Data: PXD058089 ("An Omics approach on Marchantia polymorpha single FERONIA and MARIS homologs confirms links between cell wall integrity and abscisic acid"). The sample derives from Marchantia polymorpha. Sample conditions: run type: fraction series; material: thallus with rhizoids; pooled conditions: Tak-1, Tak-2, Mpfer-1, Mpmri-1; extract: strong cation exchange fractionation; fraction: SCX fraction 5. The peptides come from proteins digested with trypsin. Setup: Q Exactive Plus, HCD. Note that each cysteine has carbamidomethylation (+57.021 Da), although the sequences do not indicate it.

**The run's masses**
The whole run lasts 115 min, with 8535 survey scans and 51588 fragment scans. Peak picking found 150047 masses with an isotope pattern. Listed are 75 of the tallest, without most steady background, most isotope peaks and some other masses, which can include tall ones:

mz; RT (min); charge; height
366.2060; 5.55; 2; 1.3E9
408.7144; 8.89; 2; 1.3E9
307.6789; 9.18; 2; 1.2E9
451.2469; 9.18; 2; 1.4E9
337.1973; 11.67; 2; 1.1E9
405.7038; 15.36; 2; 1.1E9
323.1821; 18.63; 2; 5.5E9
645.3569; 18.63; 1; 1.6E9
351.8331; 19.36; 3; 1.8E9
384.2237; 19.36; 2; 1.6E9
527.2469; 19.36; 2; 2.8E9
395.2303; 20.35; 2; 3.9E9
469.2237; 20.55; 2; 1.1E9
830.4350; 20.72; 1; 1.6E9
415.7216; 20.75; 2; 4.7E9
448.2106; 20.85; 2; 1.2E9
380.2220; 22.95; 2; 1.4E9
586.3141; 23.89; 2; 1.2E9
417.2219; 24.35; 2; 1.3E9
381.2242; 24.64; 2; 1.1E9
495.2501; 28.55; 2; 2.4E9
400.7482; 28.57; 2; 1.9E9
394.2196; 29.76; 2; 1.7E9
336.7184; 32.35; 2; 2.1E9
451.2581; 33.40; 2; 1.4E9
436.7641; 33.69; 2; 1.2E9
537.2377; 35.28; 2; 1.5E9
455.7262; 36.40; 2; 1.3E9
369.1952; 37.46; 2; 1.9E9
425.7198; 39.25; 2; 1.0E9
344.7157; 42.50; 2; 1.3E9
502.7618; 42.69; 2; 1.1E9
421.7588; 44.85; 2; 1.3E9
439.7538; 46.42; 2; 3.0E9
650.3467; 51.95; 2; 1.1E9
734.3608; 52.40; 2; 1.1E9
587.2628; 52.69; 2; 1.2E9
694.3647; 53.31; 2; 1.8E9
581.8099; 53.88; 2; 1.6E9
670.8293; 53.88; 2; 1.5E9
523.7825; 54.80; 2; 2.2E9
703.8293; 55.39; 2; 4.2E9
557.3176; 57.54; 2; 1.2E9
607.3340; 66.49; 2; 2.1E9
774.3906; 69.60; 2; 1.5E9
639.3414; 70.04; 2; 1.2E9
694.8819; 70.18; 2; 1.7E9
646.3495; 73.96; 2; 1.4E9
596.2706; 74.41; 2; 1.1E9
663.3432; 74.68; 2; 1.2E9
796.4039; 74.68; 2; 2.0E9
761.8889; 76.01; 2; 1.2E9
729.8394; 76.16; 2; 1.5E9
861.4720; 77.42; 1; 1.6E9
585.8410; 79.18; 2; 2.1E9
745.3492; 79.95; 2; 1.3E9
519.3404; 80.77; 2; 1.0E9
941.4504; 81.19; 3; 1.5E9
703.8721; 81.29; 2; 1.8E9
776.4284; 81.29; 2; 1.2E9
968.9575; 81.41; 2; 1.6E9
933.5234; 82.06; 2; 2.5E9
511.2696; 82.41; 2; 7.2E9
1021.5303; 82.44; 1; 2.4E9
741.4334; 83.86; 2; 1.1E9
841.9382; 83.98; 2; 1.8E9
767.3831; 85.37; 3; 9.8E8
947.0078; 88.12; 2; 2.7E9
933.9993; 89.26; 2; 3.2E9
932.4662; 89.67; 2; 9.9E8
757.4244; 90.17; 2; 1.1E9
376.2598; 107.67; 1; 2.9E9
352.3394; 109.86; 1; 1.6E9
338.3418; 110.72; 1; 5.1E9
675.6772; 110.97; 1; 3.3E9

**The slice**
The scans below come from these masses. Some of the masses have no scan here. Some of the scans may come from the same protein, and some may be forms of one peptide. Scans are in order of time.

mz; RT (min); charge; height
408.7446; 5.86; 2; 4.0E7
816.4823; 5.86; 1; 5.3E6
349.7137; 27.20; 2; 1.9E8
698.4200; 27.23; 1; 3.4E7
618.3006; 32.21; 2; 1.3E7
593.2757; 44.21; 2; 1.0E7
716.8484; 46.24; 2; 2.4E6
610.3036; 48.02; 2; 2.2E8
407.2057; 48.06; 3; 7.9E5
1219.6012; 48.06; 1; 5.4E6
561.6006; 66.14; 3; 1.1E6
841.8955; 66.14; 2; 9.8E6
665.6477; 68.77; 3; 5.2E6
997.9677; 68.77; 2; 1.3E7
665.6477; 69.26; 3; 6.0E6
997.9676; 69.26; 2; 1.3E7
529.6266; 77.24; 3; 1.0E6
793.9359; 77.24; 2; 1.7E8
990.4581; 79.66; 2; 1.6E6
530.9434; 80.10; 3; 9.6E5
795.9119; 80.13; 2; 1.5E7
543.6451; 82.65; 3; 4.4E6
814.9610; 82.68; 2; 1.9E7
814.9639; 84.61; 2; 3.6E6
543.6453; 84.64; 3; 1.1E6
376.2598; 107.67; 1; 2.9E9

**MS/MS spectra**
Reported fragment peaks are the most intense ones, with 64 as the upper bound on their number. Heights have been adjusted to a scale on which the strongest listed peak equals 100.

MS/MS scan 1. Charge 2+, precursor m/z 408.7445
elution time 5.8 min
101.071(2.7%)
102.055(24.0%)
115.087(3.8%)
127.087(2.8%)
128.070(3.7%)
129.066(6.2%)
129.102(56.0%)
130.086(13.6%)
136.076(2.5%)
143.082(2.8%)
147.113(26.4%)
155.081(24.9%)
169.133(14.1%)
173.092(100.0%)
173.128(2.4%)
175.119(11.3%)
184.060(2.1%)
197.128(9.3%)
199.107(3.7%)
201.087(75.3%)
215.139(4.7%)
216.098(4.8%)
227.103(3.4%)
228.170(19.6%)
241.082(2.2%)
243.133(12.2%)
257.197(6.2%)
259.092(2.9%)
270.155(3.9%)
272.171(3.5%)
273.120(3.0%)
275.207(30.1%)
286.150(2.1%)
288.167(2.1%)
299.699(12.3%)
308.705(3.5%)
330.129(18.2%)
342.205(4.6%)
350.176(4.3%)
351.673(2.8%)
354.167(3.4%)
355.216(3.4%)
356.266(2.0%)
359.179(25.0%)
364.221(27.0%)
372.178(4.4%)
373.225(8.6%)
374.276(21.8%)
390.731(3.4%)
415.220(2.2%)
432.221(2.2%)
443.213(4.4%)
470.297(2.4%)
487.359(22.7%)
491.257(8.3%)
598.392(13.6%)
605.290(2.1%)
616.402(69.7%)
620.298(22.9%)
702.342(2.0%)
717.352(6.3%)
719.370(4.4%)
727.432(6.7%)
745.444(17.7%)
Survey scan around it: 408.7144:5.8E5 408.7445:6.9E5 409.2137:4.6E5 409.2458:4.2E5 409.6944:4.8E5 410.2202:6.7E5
ID: AEEIVKK
Reliability: highly likely, 95%
From: Cysteine synthase (AXG93_4510s1100, A0A176WGR1)
Fragment ions:
y1 147.113
y2 275.207
y3 374.276
y4 487.359
y5 616.402
y5++ 308.705
y6 745.444
y6++ 373.225
b2 201.087
b3 330.129
b4 443.213
y1-H2O 129.102
y1-NH3 130.086
y2-H2O 257.197
y3-H2O 356.266
y5-H2O 598.392
y5-H2O++ 299.699
y6-H2O 727.432
y6-H2O++ 364.221
a2 173.092
a4 415.220
internal EI-CO 215.139
internal VK 228.170
internal EE-H2O 241.082
internal EI 243.133
internal EE 259.092
internal EEI-H2O 354.167
internal EEI 372.178
internal EIVK 470.297
Imm-E 102.055

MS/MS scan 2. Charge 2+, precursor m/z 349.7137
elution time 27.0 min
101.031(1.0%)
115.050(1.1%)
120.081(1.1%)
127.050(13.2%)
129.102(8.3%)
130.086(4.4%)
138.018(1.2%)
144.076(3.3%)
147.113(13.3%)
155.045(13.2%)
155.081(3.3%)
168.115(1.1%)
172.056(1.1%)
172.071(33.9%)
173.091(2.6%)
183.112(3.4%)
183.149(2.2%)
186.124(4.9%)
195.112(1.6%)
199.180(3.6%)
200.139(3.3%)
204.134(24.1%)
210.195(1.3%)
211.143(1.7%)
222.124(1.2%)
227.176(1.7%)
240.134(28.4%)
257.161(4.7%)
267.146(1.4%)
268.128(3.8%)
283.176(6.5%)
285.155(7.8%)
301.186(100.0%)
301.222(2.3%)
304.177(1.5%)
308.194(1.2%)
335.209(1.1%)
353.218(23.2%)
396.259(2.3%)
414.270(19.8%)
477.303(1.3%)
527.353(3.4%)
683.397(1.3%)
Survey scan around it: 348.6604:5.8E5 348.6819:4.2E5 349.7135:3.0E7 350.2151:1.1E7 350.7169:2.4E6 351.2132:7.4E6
ID: GNIIPGK
Reliability: almost certain, 99%
From: Cysteine synthase (AXG93_4510s1100, A0A176WGR1)
Fragment ions:
y1 147.113
y2 204.134
y3 301.186
y4 414.270
y5 527.353
b2 172.071
b3 285.155
y1-H2O 129.102
y1-NH3 130.086
y2-H2O 186.124
y3-H2O 283.176
y4-H2O 396.259
b2-NH3 155.045
b3-H2O 267.146
b3-NH3 268.128
a2 144.076
a3 257.161
internal PG 155.081
internal IP-CO 183.149
internal II-CO 199.180
internal IP 211.143
internal II 227.176

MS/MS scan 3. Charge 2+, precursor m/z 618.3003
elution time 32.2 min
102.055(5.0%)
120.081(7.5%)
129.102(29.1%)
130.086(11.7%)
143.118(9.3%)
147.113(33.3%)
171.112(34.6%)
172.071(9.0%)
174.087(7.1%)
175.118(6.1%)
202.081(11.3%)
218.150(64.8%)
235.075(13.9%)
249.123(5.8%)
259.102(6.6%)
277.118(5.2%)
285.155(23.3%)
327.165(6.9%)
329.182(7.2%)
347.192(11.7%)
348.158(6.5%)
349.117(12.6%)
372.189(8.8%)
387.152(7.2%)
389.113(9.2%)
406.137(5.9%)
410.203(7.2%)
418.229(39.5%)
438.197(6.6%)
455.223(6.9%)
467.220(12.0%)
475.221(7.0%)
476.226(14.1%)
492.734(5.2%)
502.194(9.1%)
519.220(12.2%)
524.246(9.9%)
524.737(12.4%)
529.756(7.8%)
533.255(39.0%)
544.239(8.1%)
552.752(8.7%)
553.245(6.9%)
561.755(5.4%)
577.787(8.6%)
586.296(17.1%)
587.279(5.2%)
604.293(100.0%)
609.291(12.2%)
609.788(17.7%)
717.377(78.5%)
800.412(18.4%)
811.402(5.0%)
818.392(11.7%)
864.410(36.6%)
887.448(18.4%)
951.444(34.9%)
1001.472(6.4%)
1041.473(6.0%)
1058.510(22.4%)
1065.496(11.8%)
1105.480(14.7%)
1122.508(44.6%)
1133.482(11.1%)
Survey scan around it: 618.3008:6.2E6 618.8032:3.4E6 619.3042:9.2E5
ID: IGNSM(+15.99)IADAEAK
Reliability: almost certain, 99%
From: Cysteine synthase (AXG93_4510s1100, A0A176WGR1)
Fragment ions:
y1 147.113
y2 218.150
y3 347.192
y4 418.229
y5 533.255
y6 604.293
y7 717.377
y8 864.410
y9 951.444
y9++ 476.226
y10 1065.496
y11 1122.508
y11++ 561.755
b2 171.112
b3 285.155
b4 372.189
b5 519.220
y1-H2O 129.102
y1-NH3 130.086
y3-H2O 329.182
y8-CH4SO 800.412
y9-CH4SO 887.448
y9-H2O++ 467.220
y10-H2O++ 524.246
y10-NH3++ 524.737
y11-CH4SO 1058.510
y11-NH3 1105.480
y11-CH4SO++ 529.756
y11-H2O++ 552.752
y11-NH3++ 553.245
b5-CH4SO 455.223
b5-NH3 502.194
a2 143.118
precursor-CH4SO++ 586.296
precursor-H2O++ 609.291
precursor-NH3++ 609.788
internal GN 172.071
internal NS-CO 174.087
internal NS 202.081
internal SM(+15.99) 235.075
internal GNS 259.102
internal SM(+15.99)I 348.158
internal NSM(+15.99) 349.117
internal ADAE 387.152
internal GNSM(+15.99) 406.137
Imm-E 102.055

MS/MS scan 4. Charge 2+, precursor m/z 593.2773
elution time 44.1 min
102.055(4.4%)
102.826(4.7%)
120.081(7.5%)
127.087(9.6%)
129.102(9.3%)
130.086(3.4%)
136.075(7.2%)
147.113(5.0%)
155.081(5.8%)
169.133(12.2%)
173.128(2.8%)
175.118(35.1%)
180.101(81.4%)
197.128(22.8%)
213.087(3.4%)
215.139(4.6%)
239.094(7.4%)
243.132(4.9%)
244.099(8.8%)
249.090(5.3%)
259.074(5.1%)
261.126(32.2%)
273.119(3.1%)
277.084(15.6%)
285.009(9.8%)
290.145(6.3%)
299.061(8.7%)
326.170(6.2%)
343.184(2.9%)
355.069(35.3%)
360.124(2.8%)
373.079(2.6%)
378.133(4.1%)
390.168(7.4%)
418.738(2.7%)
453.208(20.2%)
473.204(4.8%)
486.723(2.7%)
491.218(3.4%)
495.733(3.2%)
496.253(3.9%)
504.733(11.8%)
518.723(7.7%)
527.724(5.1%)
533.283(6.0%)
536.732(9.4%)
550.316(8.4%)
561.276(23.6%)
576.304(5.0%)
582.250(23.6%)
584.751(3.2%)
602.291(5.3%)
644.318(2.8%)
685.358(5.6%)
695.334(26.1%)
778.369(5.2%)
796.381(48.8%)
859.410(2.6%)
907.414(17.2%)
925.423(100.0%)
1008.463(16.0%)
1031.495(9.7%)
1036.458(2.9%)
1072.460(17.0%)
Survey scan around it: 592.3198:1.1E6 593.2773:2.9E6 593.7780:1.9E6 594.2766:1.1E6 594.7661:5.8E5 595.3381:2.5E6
ID: IM(+15.99)ETLEYDR
Reliability: almost certain, 99%
From: Metallo-beta-lactamase domain-containing protein (AXG93_1544s1100, A0A176VQA1)
Fragment ions:
y1 175.118
y2 290.145
y3 453.208
y4 582.250
y5 695.334
y6 796.381
y7 925.423
y8 1072.460
y8++ 536.732
b2 261.126
b3 390.168
b4 491.218
y2-NH3 273.119
y6-H2O 778.369
y7-H2O 907.414
y8-CH4SO 1008.463
y8-CH4SO++ 504.733
y8-H2O++ 527.724
b2-CH4SO 197.128
b3-CH4SO 326.170
b4-H2O 473.204
precursor-CH4SO++ 561.276
internal TL 215.139
internal LE 243.132
internal M(+15.99)E-CO 249.090
internal M(+15.99)E-H2O 259.074
internal M(+15.99)E 277.084
internal M(+15.99)ET-H2O 360.124
internal M(+15.99)ET 378.133
Imm-E 102.055
Imm-Y 136.075

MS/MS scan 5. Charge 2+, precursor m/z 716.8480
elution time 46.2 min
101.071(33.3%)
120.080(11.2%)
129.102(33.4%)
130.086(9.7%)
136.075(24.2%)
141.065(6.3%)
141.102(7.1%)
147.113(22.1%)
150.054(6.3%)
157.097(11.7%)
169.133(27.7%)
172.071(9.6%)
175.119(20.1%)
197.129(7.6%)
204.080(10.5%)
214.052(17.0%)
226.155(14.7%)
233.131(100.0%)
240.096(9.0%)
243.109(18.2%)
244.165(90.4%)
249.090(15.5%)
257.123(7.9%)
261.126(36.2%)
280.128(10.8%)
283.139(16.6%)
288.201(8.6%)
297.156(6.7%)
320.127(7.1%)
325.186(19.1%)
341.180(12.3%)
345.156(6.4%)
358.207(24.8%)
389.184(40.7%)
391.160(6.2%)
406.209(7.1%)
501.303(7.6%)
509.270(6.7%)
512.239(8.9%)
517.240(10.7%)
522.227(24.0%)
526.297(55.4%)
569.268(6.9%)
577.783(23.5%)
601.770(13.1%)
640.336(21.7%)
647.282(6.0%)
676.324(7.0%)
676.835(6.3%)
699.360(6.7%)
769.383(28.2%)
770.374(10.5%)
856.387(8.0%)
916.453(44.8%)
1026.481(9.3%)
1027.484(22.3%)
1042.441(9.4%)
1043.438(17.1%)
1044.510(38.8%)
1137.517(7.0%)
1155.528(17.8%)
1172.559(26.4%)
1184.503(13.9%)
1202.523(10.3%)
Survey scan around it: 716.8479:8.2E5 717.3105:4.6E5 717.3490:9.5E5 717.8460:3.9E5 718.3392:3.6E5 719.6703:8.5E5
ID: M(+15.99)LQQFENPANPK
Reliability: almost certain, 99%
From: Cysteine synthase (AXG93_4510s1100, A0A176WGR1)
Fragment ions:
y1 147.113
y2 244.165
y3 358.207
y5 526.297
y6 640.336
y7 769.383
y8 916.453
y9 1044.510
y10 1172.559
b2 261.126
b3 389.184
b4 517.240
y1-H2O 129.102
y1-NH3 130.086
y2-H2O 226.155
y3-NH3 341.180
y5-NH3 509.270
y9-NH3 1027.484
y10-NH3 1155.528
y10-H2O++ 577.783
b2-CH4SO 197.129
b3-CH4SO 325.186
b5-NH3 647.282
a2 233.131
internal QQ 257.123
internal NPA 283.139
internal FEN 391.160
Imm-Q 101.071
Imm-F 120.080

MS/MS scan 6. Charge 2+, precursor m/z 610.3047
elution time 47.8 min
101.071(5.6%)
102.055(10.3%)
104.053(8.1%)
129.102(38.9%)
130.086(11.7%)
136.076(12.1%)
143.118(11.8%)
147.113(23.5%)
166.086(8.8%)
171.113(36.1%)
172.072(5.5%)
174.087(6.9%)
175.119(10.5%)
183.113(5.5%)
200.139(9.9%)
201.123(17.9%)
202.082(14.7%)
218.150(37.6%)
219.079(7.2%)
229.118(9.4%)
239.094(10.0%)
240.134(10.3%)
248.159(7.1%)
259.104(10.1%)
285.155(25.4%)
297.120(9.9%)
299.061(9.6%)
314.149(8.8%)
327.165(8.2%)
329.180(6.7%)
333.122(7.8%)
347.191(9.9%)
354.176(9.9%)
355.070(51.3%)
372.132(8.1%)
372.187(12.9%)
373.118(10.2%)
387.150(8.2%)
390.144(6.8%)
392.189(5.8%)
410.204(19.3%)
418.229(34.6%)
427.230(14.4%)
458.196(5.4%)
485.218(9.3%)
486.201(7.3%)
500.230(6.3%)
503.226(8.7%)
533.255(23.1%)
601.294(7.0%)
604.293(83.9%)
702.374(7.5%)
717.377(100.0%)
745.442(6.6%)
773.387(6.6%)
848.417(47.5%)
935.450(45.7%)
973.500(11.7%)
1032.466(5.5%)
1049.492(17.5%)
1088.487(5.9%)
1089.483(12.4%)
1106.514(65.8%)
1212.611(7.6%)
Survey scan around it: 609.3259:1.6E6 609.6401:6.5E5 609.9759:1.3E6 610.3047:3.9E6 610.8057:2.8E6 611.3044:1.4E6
Compared with scan 3, the neutral mass is about 15.99 Da lighter. Shared peaks include that scan's b4, y1, y2, y3, y4, y5, y6 and y7. Moved by the same mass: scan 3's b5 to 503.226, y8 to 848.417, y9 to 935.450, y10 to 1049.492, y11 to 1106.514.
ID: IGNSMIADAEAK
Reliability: almost certain, 99%
From: Cysteine synthase (AXG93_4510s1100, A0A176WGR1)
Fragment ions:
y1 147.113
y2 218.150
y3 347.191
y4 418.229
y5 533.255
y6 604.293
y7 717.377
y8 848.417
y9 935.450
y10 1049.492
y11 1106.514
b2 171.113
b3 285.155
b4 372.187
b5 503.226
y1-H2O 129.102
y1-NH3 130.086
y2-H2O 200.139
y2-NH3 201.123
y3-H2O 329.180
y10-NH3 1032.466
y11-NH3 1089.483
b4-H2O 354.176
b5-H2O 485.218
b5-NH3 486.201
a2 143.118
precursor-H2O++ 601.294
internal GN 172.072
internal NS-CO 174.087
internal NS 202.082
internal SM 219.079
internal GNS 259.104
internal NSM 333.122
internal ADAE 387.150
internal GNSM 390.144
Imm-E 102.055
Imm-M 104.053

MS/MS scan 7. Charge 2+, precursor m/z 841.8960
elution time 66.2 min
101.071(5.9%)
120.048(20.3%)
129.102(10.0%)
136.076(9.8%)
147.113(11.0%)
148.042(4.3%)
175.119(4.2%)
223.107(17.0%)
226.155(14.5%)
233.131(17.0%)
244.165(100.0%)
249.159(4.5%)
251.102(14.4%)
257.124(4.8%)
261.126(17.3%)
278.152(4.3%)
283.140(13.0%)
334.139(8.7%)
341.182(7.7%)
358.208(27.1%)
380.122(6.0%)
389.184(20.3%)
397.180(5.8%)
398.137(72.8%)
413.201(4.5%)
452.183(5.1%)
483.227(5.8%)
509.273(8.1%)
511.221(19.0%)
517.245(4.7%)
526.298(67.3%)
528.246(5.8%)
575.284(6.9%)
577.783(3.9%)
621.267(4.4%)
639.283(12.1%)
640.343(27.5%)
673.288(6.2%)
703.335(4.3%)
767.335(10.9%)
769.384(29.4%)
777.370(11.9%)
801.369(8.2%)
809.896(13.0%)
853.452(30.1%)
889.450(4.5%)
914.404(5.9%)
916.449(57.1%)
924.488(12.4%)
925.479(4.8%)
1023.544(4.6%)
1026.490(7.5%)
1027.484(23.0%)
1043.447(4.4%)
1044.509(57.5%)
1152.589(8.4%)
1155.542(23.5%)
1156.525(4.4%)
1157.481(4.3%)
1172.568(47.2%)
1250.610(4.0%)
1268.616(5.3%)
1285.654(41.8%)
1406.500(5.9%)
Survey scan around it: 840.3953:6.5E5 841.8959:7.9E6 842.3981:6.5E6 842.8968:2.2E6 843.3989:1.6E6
Relative to scan 5, this peptide measures about 250.10 Da heavier. The peaks in common include scan 5's y2, y3, y5, y6, y7, y8, y9 and y10. Shifted by that mass: that scan's b2 to 511.221 (b4 here), b3 to 639.283 (b5 here), b4 to 767.335 (b6 here).
ID: SYM(+15.99)LQQFENPANPK
Reliability: almost certain, 99%
From: Cysteine synthase (AXG93_4510s1100, A0A176WGR1)
Fragment ions:
y1 147.113
y2 244.165
y3 358.208
y5 526.298
y6 640.343
y7 769.384
y8 916.449
y9 1044.509
y10 1172.568
y11 1285.654
b2 251.102
b3 398.137
b4 511.221
b5 639.283
b6 767.335
b7 914.404
b8 1043.447
b9 1157.481
y1-H2O 129.102
y2-H2O 226.155
y3-NH3 341.182
y5-NH3 509.273
y9-H2O 1026.490
y9-NH3 1027.484
y10-NH3 1155.542
y10-H2O++ 577.783
y11-NH3 1268.616
b3-CH4SO 334.139
b3-H2O 380.122
b5-CH4SO 575.284
b5-H2O 621.267
b6-CH4SO 703.335
a2 223.107
a4 483.227
precursor-CH4SO++ 809.896
internal M(+15.99)L-CO 233.131
internal QQ 257.124
internal M(+15.99)L 261.126
internal NPA 283.140
internal M(+15.99)LQ 389.184
internal NPAN 397.180
internal M(+15.99)LQQ 517.245
Imm-Q 101.071
Imm-Y 136.076

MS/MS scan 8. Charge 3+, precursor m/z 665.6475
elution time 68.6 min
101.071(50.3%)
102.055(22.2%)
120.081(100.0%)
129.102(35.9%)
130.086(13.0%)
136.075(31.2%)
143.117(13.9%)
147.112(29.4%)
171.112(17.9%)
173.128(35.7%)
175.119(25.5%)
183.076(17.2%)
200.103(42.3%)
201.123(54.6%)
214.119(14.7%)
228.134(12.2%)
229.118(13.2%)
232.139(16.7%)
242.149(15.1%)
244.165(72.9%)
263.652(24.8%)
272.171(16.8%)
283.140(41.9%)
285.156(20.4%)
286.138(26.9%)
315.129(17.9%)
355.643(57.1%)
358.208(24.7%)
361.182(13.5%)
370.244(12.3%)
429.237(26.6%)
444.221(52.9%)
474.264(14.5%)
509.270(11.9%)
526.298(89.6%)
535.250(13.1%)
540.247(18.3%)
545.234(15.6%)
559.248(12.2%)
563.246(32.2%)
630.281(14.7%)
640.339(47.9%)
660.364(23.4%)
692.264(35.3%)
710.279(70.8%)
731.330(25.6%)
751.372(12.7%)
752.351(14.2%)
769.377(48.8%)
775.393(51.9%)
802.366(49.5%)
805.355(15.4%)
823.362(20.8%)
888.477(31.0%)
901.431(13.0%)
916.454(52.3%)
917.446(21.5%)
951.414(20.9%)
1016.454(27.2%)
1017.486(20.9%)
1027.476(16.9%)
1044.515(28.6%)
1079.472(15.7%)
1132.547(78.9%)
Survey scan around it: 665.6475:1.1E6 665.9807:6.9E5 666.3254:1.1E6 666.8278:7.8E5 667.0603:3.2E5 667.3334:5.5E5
Compared with scan 7, this peptide measures about 312.14 Da heavier. Shared peaks include scan 7's y1, y2, y3, y5, y6, y7, y8 and y9. Shifted by that mass: scan 7's b2 to 563.246 (b5 here), b3 to 710.279 (b6 here), b4 to 823.362 (b7 here), b5 to 951.414 (b8 here), b6 to 1079.472 (b9 here).
ID: TPNSYM(+15.99)LQQFENPANPK
Reliability: almost certain, 99%
From: Cysteine synthase (AXG93_4510s1100, A0A176WGR1)
Fragment ions:
y1 147.112
y2 244.165
y3 358.208
y4 429.237
y5 526.298
y5++ 263.652
y6 640.339
y7 769.377
y8 916.454
y9 1044.515
b5 563.246
b6 710.279
b7 823.362
b8 951.414
b9 1079.472
y1-H2O 129.102
y1-NH3 130.086
y5-NH3 509.270
y7-H2O 751.372
y7-NH3 752.351
y9-NH3 1027.476
b5-H2O 545.234
b6-H2O 692.264
b7-H2O 805.355
a2 171.112
a3 285.156
a5 535.250
internal LQ 242.149
internal NPA 283.140
Imm-Q 101.071
Imm-E 102.055
Imm-F 120.081
Imm-Y 136.075
Another precursor seems to contribute: SLIDVATADPDGR (2+, m/z 665.34): y1 175.119, b2 201.123, y2 232.139, y4 444.221, y5 559.248, y6 630.281, y7 731.330, y8 802.366, y9 901.431

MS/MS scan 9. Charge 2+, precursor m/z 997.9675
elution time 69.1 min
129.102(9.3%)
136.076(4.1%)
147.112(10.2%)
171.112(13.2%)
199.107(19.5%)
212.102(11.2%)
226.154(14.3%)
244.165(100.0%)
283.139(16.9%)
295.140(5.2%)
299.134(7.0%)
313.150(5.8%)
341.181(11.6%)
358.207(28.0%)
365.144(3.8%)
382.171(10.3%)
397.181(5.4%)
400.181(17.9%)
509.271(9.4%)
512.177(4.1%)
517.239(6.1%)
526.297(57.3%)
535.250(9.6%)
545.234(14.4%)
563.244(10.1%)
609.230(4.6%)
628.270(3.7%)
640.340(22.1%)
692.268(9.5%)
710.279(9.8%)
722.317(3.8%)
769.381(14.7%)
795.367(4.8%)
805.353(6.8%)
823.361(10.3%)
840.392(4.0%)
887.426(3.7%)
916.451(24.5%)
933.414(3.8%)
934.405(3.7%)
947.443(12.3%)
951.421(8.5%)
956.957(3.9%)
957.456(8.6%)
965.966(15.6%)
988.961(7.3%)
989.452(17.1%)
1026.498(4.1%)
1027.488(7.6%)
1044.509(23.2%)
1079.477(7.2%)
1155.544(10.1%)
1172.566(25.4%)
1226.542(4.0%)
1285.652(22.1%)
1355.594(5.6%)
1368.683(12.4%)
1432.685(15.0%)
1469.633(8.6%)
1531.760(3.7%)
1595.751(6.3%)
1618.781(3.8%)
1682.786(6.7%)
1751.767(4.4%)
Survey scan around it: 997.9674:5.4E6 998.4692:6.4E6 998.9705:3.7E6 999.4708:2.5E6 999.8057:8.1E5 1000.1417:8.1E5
The same neutral mass as scan 8, at another charge. Shared peaks include that scan's y1, y2, y3, y5, y6, y7, y8 and y9.
ID: TPNSYM(+15.99)LQQFENPANPK
Reliability: almost certain, 99%
From: Cysteine synthase (AXG93_4510s1100, A0A176WGR1)
Fragment ions:
y1 147.112
y2 244.165
y3 358.207
y5 526.297
y6 640.340
y7 769.381
y8 916.451
y9 1044.509
y10 1172.566
y11 1285.652
y12 1432.685
y13 1595.751
y14 1682.786
y16++ 947.443
b2 199.107
b3 313.150
b4 400.181
b5 563.244
b6 710.279
b7 823.361
b8 951.421
b9 1079.477
b10 1226.542
b11 1355.594
b12 1469.633
b15 1751.767
y1-H2O 129.102
y2-H2O 226.154
y3-NH3 341.181
y5-NH3 509.271
y9-H2O 1026.498
y9-NH3 1027.488
y10-NH3 1155.544
y12-CH4SO 1368.683
y13-CH4SO 1531.760
y14-CH4SO 1618.781
b3-H2O 295.140
b4-H2O 382.171
b5-H2O 545.234
b6-H2O 692.268
b7-H2O 805.353
b8-CH4SO 887.426
b8-H2O 933.414
a2 171.112
a5 535.250
a7 795.367
precursor-CH4SO++ 965.966
precursor-H2O++ 988.961
precursor-NH3++ 989.452
internal PN 212.102
internal NPA 283.139
internal PNS 299.134
internal NSY 365.144
internal NPAN 397.181
internal NSYM(+15.99) 512.177
internal M(+15.99)LQQ 517.239
internal PNSYM(+15.99) 609.230
internal PNSYM(+15.99)L 722.317
Imm-Y 136.076

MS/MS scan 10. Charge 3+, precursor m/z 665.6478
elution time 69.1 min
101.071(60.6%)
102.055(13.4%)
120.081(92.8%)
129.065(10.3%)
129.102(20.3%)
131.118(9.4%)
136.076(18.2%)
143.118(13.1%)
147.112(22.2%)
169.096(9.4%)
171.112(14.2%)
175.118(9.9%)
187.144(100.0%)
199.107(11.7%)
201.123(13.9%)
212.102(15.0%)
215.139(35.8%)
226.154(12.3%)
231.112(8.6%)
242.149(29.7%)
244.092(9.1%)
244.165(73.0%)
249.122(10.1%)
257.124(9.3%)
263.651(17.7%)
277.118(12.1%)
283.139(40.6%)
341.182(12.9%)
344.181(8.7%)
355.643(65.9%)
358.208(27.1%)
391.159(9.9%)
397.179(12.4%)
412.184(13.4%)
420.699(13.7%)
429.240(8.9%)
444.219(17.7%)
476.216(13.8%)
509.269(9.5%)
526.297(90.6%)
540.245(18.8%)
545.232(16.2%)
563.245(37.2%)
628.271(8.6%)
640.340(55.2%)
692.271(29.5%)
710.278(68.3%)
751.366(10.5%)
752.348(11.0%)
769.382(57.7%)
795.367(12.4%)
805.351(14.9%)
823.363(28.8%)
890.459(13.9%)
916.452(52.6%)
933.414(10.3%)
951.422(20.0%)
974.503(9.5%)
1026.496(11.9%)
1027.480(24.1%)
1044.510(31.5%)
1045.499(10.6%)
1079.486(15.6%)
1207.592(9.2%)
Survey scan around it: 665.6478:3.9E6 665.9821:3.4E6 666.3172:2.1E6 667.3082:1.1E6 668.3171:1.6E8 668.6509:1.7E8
Same precursor as scan 8. Shared peaks include scan 8's y3, y4, y5, y5++, y6, y7, y8 and y9.
ID: TPNSYM(+15.99)LQQFENPANPK
Reliability: almost certain, 98%
From: Cysteine synthase (AXG93_4510s1100, A0A176WGR1)
Fragment ions:
y1 147.112
y2 244.165
y3 358.208
y4 429.240
y5 526.297
y5++ 263.651
y6 640.340
y7 769.382
y8 916.452
y9 1044.510
b2 199.107
b5 563.245
b6 710.278
b7 823.363
b8 951.422
b9 1079.486
y1-H2O 129.102
y2-H2O 226.154
y3-NH3 341.182
y5-NH3 509.269
y7-H2O 751.366
y9-H2O 1026.496
y9-NH3 1027.480
b5-H2O 545.232
b6-H2O 692.271
b7-H2O 805.351
b8-H2O 933.414
a2 171.112
a7 795.367
internal PA 169.096
internal PN 212.102
internal LQ 242.149
internal EN 244.092
internal FE-CO 249.122
internal QQ 257.124
internal FE 277.118
internal NPA 283.139
internal FEN 391.159
internal NPAN 397.179
internal ENPA 412.184
Imm-Q 101.071
Imm-E 102.055
Imm-F 120.081
Imm-Y 136.076

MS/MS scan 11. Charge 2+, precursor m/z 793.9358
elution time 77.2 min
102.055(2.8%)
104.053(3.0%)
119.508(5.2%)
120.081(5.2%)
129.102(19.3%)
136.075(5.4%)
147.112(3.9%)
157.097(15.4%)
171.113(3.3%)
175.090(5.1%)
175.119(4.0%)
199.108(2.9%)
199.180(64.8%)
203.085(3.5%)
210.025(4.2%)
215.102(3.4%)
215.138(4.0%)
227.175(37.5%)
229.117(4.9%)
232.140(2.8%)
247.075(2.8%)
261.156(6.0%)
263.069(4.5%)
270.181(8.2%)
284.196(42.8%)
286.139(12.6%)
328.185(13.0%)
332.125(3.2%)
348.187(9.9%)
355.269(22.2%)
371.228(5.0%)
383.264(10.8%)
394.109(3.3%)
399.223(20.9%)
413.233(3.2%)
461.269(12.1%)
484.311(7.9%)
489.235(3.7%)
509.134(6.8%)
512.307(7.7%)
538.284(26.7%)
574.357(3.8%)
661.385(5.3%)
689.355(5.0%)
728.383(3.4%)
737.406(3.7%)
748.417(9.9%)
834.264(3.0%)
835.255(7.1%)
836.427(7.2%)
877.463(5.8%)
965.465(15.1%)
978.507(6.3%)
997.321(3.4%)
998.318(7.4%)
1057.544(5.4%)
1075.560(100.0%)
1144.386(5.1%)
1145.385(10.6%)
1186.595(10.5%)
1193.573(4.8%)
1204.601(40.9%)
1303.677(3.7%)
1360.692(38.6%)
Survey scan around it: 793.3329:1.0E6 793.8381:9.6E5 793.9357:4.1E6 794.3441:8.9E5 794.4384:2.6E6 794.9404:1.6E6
ID: IIGVEPTESSILSGGK
Reliability: almost certain, 99%
From: Cysteine synthase (AXG93_4510s1100, A0A176WGR1)
Fragment ions:
y1 147.112
y3 261.156
y4 348.187
y5 461.269
y6 574.357
y7 661.385
y8 748.417
y9 877.463
y10 978.507
y11 1075.560
y11++ 538.284
y12 1204.601
y13 1303.677
y14 1360.692
b2 227.175
b3 284.196
b4 383.264
b5 512.307
y1-H2O 129.102
y11-H2O 1057.544
y12-H2O 1186.595
y15-H2O++ 728.383
a2 199.180
a4 355.269
a5 484.311
internal GV 157.097
internal IG 171.113
internal PT 199.108
internal VE 229.117
internal IGV 270.181
internal GVE 286.139
internal ILSG 371.228
internal IGVE 399.223
Imm-E 102.055

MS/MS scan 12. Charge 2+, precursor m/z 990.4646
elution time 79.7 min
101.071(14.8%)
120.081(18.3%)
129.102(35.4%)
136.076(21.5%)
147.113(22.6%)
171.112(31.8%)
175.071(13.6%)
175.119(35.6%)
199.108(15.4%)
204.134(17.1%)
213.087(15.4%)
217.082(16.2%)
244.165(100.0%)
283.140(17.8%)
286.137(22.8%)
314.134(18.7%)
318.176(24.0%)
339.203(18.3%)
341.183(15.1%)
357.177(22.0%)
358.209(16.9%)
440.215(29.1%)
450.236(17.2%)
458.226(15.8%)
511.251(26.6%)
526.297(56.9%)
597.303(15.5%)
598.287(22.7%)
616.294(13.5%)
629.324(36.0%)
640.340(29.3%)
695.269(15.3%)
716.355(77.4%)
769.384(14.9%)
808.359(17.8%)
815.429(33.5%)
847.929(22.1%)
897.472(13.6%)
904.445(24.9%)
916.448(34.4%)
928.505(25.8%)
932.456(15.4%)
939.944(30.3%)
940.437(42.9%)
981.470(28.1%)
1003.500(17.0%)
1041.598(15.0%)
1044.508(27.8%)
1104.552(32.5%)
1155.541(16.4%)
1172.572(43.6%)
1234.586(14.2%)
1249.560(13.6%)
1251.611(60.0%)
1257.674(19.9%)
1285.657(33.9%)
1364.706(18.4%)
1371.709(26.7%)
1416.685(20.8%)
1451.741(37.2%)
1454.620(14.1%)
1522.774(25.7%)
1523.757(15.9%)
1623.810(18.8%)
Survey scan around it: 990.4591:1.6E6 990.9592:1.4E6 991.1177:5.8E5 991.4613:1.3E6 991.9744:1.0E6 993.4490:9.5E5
Relative to scan 9, the neutral mass is about 15.01 Da lighter. The peaks in common include that scan's y3, y5, y6, y7, y8, y9, y10 and y11. Moved by the same mass, divided by the ion's charge: scan 9's b6 to 695.269, b7 to 808.359, b12 to 1454.620, y16++ to 939.944.
ID: TPN(+0.98)SYMLQQFENPANPK
Reliability: almost certain, 99%
From: Cysteine synthase (AXG93_4510s1100, A0A176WGR1)
Fragment ions:
y1 147.113
y2 244.165
y3 358.209
y5 526.297
y6 640.340
y7 769.384
y8 916.448
y9 1044.508
y10 1172.572
y11 1285.657
y12 1416.685
y16++ 939.944
b2 199.108
b3 314.134
b6 695.269
b7 808.359
b12 1454.620
y1-H2O 129.102
y3-NH3 341.183
y10-NH3 1155.541
a2 171.112
a3 286.137
internal PN(+0.98) 213.087
internal NPA 283.140
Imm-Q 101.071
Imm-F 120.081
Imm-Y 136.076

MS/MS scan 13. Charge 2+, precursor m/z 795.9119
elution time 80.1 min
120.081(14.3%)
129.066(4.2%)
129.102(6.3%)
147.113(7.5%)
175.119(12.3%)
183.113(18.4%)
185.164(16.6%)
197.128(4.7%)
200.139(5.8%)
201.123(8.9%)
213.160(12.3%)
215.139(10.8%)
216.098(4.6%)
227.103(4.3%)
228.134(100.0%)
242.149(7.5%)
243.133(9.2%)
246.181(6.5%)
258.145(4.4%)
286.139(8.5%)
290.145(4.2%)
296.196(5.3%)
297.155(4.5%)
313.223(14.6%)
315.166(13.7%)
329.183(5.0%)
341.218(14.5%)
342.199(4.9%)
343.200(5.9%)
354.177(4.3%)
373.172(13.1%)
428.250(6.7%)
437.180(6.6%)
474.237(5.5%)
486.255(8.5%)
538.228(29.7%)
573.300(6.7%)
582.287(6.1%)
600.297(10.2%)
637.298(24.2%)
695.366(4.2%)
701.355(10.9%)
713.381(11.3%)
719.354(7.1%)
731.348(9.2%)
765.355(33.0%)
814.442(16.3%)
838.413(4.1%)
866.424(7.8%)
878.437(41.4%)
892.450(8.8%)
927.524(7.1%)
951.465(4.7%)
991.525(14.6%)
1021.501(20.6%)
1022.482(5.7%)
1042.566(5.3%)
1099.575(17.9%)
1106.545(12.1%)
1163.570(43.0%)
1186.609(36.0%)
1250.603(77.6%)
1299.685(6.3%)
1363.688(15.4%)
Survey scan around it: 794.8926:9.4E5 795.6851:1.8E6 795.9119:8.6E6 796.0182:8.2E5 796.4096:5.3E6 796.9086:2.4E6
ID: GAVISGDILQVTM(+15.99)DR
Reliability: almost certain, 99%
From: Metallo-beta-lactamase domain-containing protein (AXG93_1544s1100, A0A176VQA1)
Fragment ions:
y1 175.119
y2 290.145
y3 437.180
y4 538.228
y5 637.298
y6 765.355
y7 878.437
y8 991.525
y9 1106.545
y10 1163.570
y10++ 582.287
y11 1250.603
y12 1363.688
b2 129.066
b3 228.134
b4 341.218
b5 428.250
b7 600.297
b8 713.381
y5-CH4SO 573.300
y6-CH4SO 701.355
y7-CH4SO 814.442
y8-CH4SO 927.524
y10-CH4SO 1099.575
y11-CH4SO 1186.609
y12-CH4SO 1299.685
b8-H2O 695.366
a3 200.139
a4 313.223
internal IS-H2O 183.113
internal VI-CO 185.164
internal IS 201.123
internal VI 213.160
internal LQ 242.149
internal ISG 258.145
internal GDI 286.139
internal QVT 329.183
internal DIL 342.199
internal ISGD 373.172

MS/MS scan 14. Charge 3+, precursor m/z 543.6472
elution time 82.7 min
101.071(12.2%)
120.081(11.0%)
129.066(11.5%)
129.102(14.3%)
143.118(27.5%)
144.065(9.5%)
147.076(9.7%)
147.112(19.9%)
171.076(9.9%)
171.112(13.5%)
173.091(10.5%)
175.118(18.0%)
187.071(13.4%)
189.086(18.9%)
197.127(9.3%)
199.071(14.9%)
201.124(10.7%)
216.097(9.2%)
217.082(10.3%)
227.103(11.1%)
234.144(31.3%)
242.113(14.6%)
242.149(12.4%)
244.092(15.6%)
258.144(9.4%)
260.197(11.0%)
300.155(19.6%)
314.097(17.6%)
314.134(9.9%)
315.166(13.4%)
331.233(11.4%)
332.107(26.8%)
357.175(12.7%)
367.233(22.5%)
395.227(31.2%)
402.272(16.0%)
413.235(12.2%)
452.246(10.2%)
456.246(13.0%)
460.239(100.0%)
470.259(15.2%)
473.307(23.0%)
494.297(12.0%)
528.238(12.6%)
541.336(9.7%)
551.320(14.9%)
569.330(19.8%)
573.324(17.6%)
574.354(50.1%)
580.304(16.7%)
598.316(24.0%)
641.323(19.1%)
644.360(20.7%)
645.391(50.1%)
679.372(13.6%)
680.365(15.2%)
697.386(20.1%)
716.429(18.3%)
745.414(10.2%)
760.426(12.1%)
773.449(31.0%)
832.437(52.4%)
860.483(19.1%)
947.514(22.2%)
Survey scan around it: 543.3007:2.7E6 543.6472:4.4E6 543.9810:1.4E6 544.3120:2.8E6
ID: EGLLVGISSGAATAAAIK
Reliability: almost certain, 99%
From: Cysteine synthase (AXG93_4510s1100, A0A176WGR1)
Fragment ions:
y1 147.112
y2 260.197
y3 331.233
y4 402.272
y5 473.307
y6 574.354
y7 645.391
y8 716.429
y9 773.449
y10 860.483
y11 947.514
b2 187.071
b3 300.155
b4 413.235
b6 569.330
y1-H2O 129.102
b4-H2O 395.227
b5-H2O 494.297
b6-H2O 551.320
a6 541.336
internal SGA 216.097
internal GIS 258.144
internal AATA 315.166

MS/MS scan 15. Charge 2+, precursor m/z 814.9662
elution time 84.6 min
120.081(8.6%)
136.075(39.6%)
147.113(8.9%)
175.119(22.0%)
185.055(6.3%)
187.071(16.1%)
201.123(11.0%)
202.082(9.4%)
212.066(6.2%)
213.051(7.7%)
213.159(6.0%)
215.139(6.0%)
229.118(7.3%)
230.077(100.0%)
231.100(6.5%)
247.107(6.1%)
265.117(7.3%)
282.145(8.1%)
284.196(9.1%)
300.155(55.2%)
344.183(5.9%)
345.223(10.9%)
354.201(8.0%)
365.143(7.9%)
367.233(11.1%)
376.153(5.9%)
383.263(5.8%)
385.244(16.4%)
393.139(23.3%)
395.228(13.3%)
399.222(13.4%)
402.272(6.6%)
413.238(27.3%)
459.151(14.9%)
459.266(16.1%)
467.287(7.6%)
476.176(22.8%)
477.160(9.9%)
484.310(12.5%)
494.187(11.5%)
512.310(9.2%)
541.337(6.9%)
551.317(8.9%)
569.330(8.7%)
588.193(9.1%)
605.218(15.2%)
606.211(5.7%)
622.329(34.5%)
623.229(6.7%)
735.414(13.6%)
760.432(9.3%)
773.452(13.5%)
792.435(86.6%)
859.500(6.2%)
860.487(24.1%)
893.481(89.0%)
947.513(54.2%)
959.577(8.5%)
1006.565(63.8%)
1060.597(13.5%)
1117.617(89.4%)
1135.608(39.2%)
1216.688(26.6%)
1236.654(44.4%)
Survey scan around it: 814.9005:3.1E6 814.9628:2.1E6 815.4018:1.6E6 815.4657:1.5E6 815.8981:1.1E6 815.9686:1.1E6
Same neutral mass as scan 14, in a different charge state, but 2 min later. Recurring here: that scan's b3, b4, b6, y1, y4, y9, y10 and y11.
ID: EGLLVGISSGAATAAAIK
Reliability: almost certain, 99%
From: Cysteine synthase (AXG93_4510s1100, A0A176WGR1)
Fragment ions:
y1 147.113
y4 402.272
y9 773.452
y10 860.487
y11 947.513
y12 1060.597
y13 1117.617
y14 1216.688
b2 187.071
b3 300.155
b4 413.238
b5 512.310
b6 569.330
y4-NH3 385.244
b3-H2O 282.145
b4-H2O 395.228
b6-H2O 551.317
a5 484.310
a6 541.337
internal GLL 284.196
internal GLLV 383.263
Another precursor seems to contribute: DNYTELTGLYNGLR (2+, m/z 814.90): y1 175.119, b2 230.077, y3 345.223, b3 393.139, y4 459.266, b4 494.187, y5 622.329, b5 623.229, y6 735.414, y7 792.435, y8 893.481, y9 1006.565, y10 1135.608, y11 1236.654

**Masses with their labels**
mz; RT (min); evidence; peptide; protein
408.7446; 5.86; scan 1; AEEIVKK; Cysteine synthase (A0A176WGR1)
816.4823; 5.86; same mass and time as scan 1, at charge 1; AEEIVKK; Cysteine synthase (A0A176WGR1)
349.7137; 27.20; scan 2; GNIIPGK; Cysteine synthase (A0A176WGR1)
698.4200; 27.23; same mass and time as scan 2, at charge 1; GNIIPGK; Cysteine synthase (A0A176WGR1)
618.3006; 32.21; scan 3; IGNSM(+15.99)IADAEAK; Cysteine synthase (A0A176WGR1)
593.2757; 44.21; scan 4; IM(+15.99)ETLEYDR; Metallo-beta-lactamase domain-containing protein (A0A176VQA1)
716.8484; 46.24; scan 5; M(+15.99)LQQFENPANPK; Cysteine synthase (A0A176WGR1)
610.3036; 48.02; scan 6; IGNSMIADAEAK; Cysteine synthase (A0A176WGR1)
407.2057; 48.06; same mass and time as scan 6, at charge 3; IGNSMIADAEAK; Cysteine synthase (A0A176WGR1)
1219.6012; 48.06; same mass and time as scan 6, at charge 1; IGNSMIADAEAK; Cysteine synthase (A0A176WGR1)
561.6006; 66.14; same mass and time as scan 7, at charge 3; SYM(+15.99)LQQFENPANPK; Cysteine synthase (A0A176WGR1)
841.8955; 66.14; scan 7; SYM(+15.99)LQQFENPANPK; Cysteine synthase (A0A176WGR1)
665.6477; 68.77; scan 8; TPNSYM(+15.99)LQQFENPANPK; Cysteine synthase (A0A176WGR1)
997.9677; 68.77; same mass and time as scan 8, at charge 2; TPNSYM(+15.99)LQQFENPANPK; Cysteine synthase (A0A176WGR1)
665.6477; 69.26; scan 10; TPNSYM(+15.99)LQQFENPANPK; Cysteine synthase (A0A176WGR1)
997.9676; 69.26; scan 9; TPNSYM(+15.99)LQQFENPANPK; Cysteine synthase (A0A176WGR1)
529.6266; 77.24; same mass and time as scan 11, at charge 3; IIGVEPTESSILSGGK; Cysteine synthase (A0A176WGR1)
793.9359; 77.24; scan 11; IIGVEPTESSILSGGK; Cysteine synthase (A0A176WGR1)
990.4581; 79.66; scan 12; TPN(+0.98)SYMLQQFENPANPK; Cysteine synthase (A0A176WGR1)
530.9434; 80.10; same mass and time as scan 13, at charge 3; GAVISGDILQVTM(+15.99)DR; Metallo-beta-lactamase domain-containing protein (A0A176VQA1)
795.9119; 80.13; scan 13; GAVISGDILQVTM(+15.99)DR; Metallo-beta-lactamase domain-containing protein (A0A176VQA1)
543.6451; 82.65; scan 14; EGLLVGISSGAATAAAIK; Cysteine synthase (A0A176WGR1)
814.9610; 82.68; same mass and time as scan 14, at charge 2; EGLLVGISSGAATAAAIK; Cysteine synthase (A0A176WGR1)
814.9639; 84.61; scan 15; EGLLVGISSGAATAAAIK; Cysteine synthase (A0A176WGR1)
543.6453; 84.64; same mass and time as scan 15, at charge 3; EGLLVGISSGAATAAAIK; Cysteine synthase (A0A176WGR1)
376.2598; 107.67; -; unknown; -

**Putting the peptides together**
- Scans 1, 2, 3, 5, 6, 7, 8, 9, 10, 11, 12, 14 and 15: 8 peptides of Cysteine synthase (AXG93_4510s1100, A0A176WGR1). These scans cover residues 231-249, 314-337, 384-399 and 444-461 of its 504 residues.
- Scans 4 and 13: 2 peptides of Metallo-beta-lactamase domain-containing protein (AXG93_1544s1100, A0A176VQA1). These scans cover residues 199-213 and 239-247 of its 283 residues.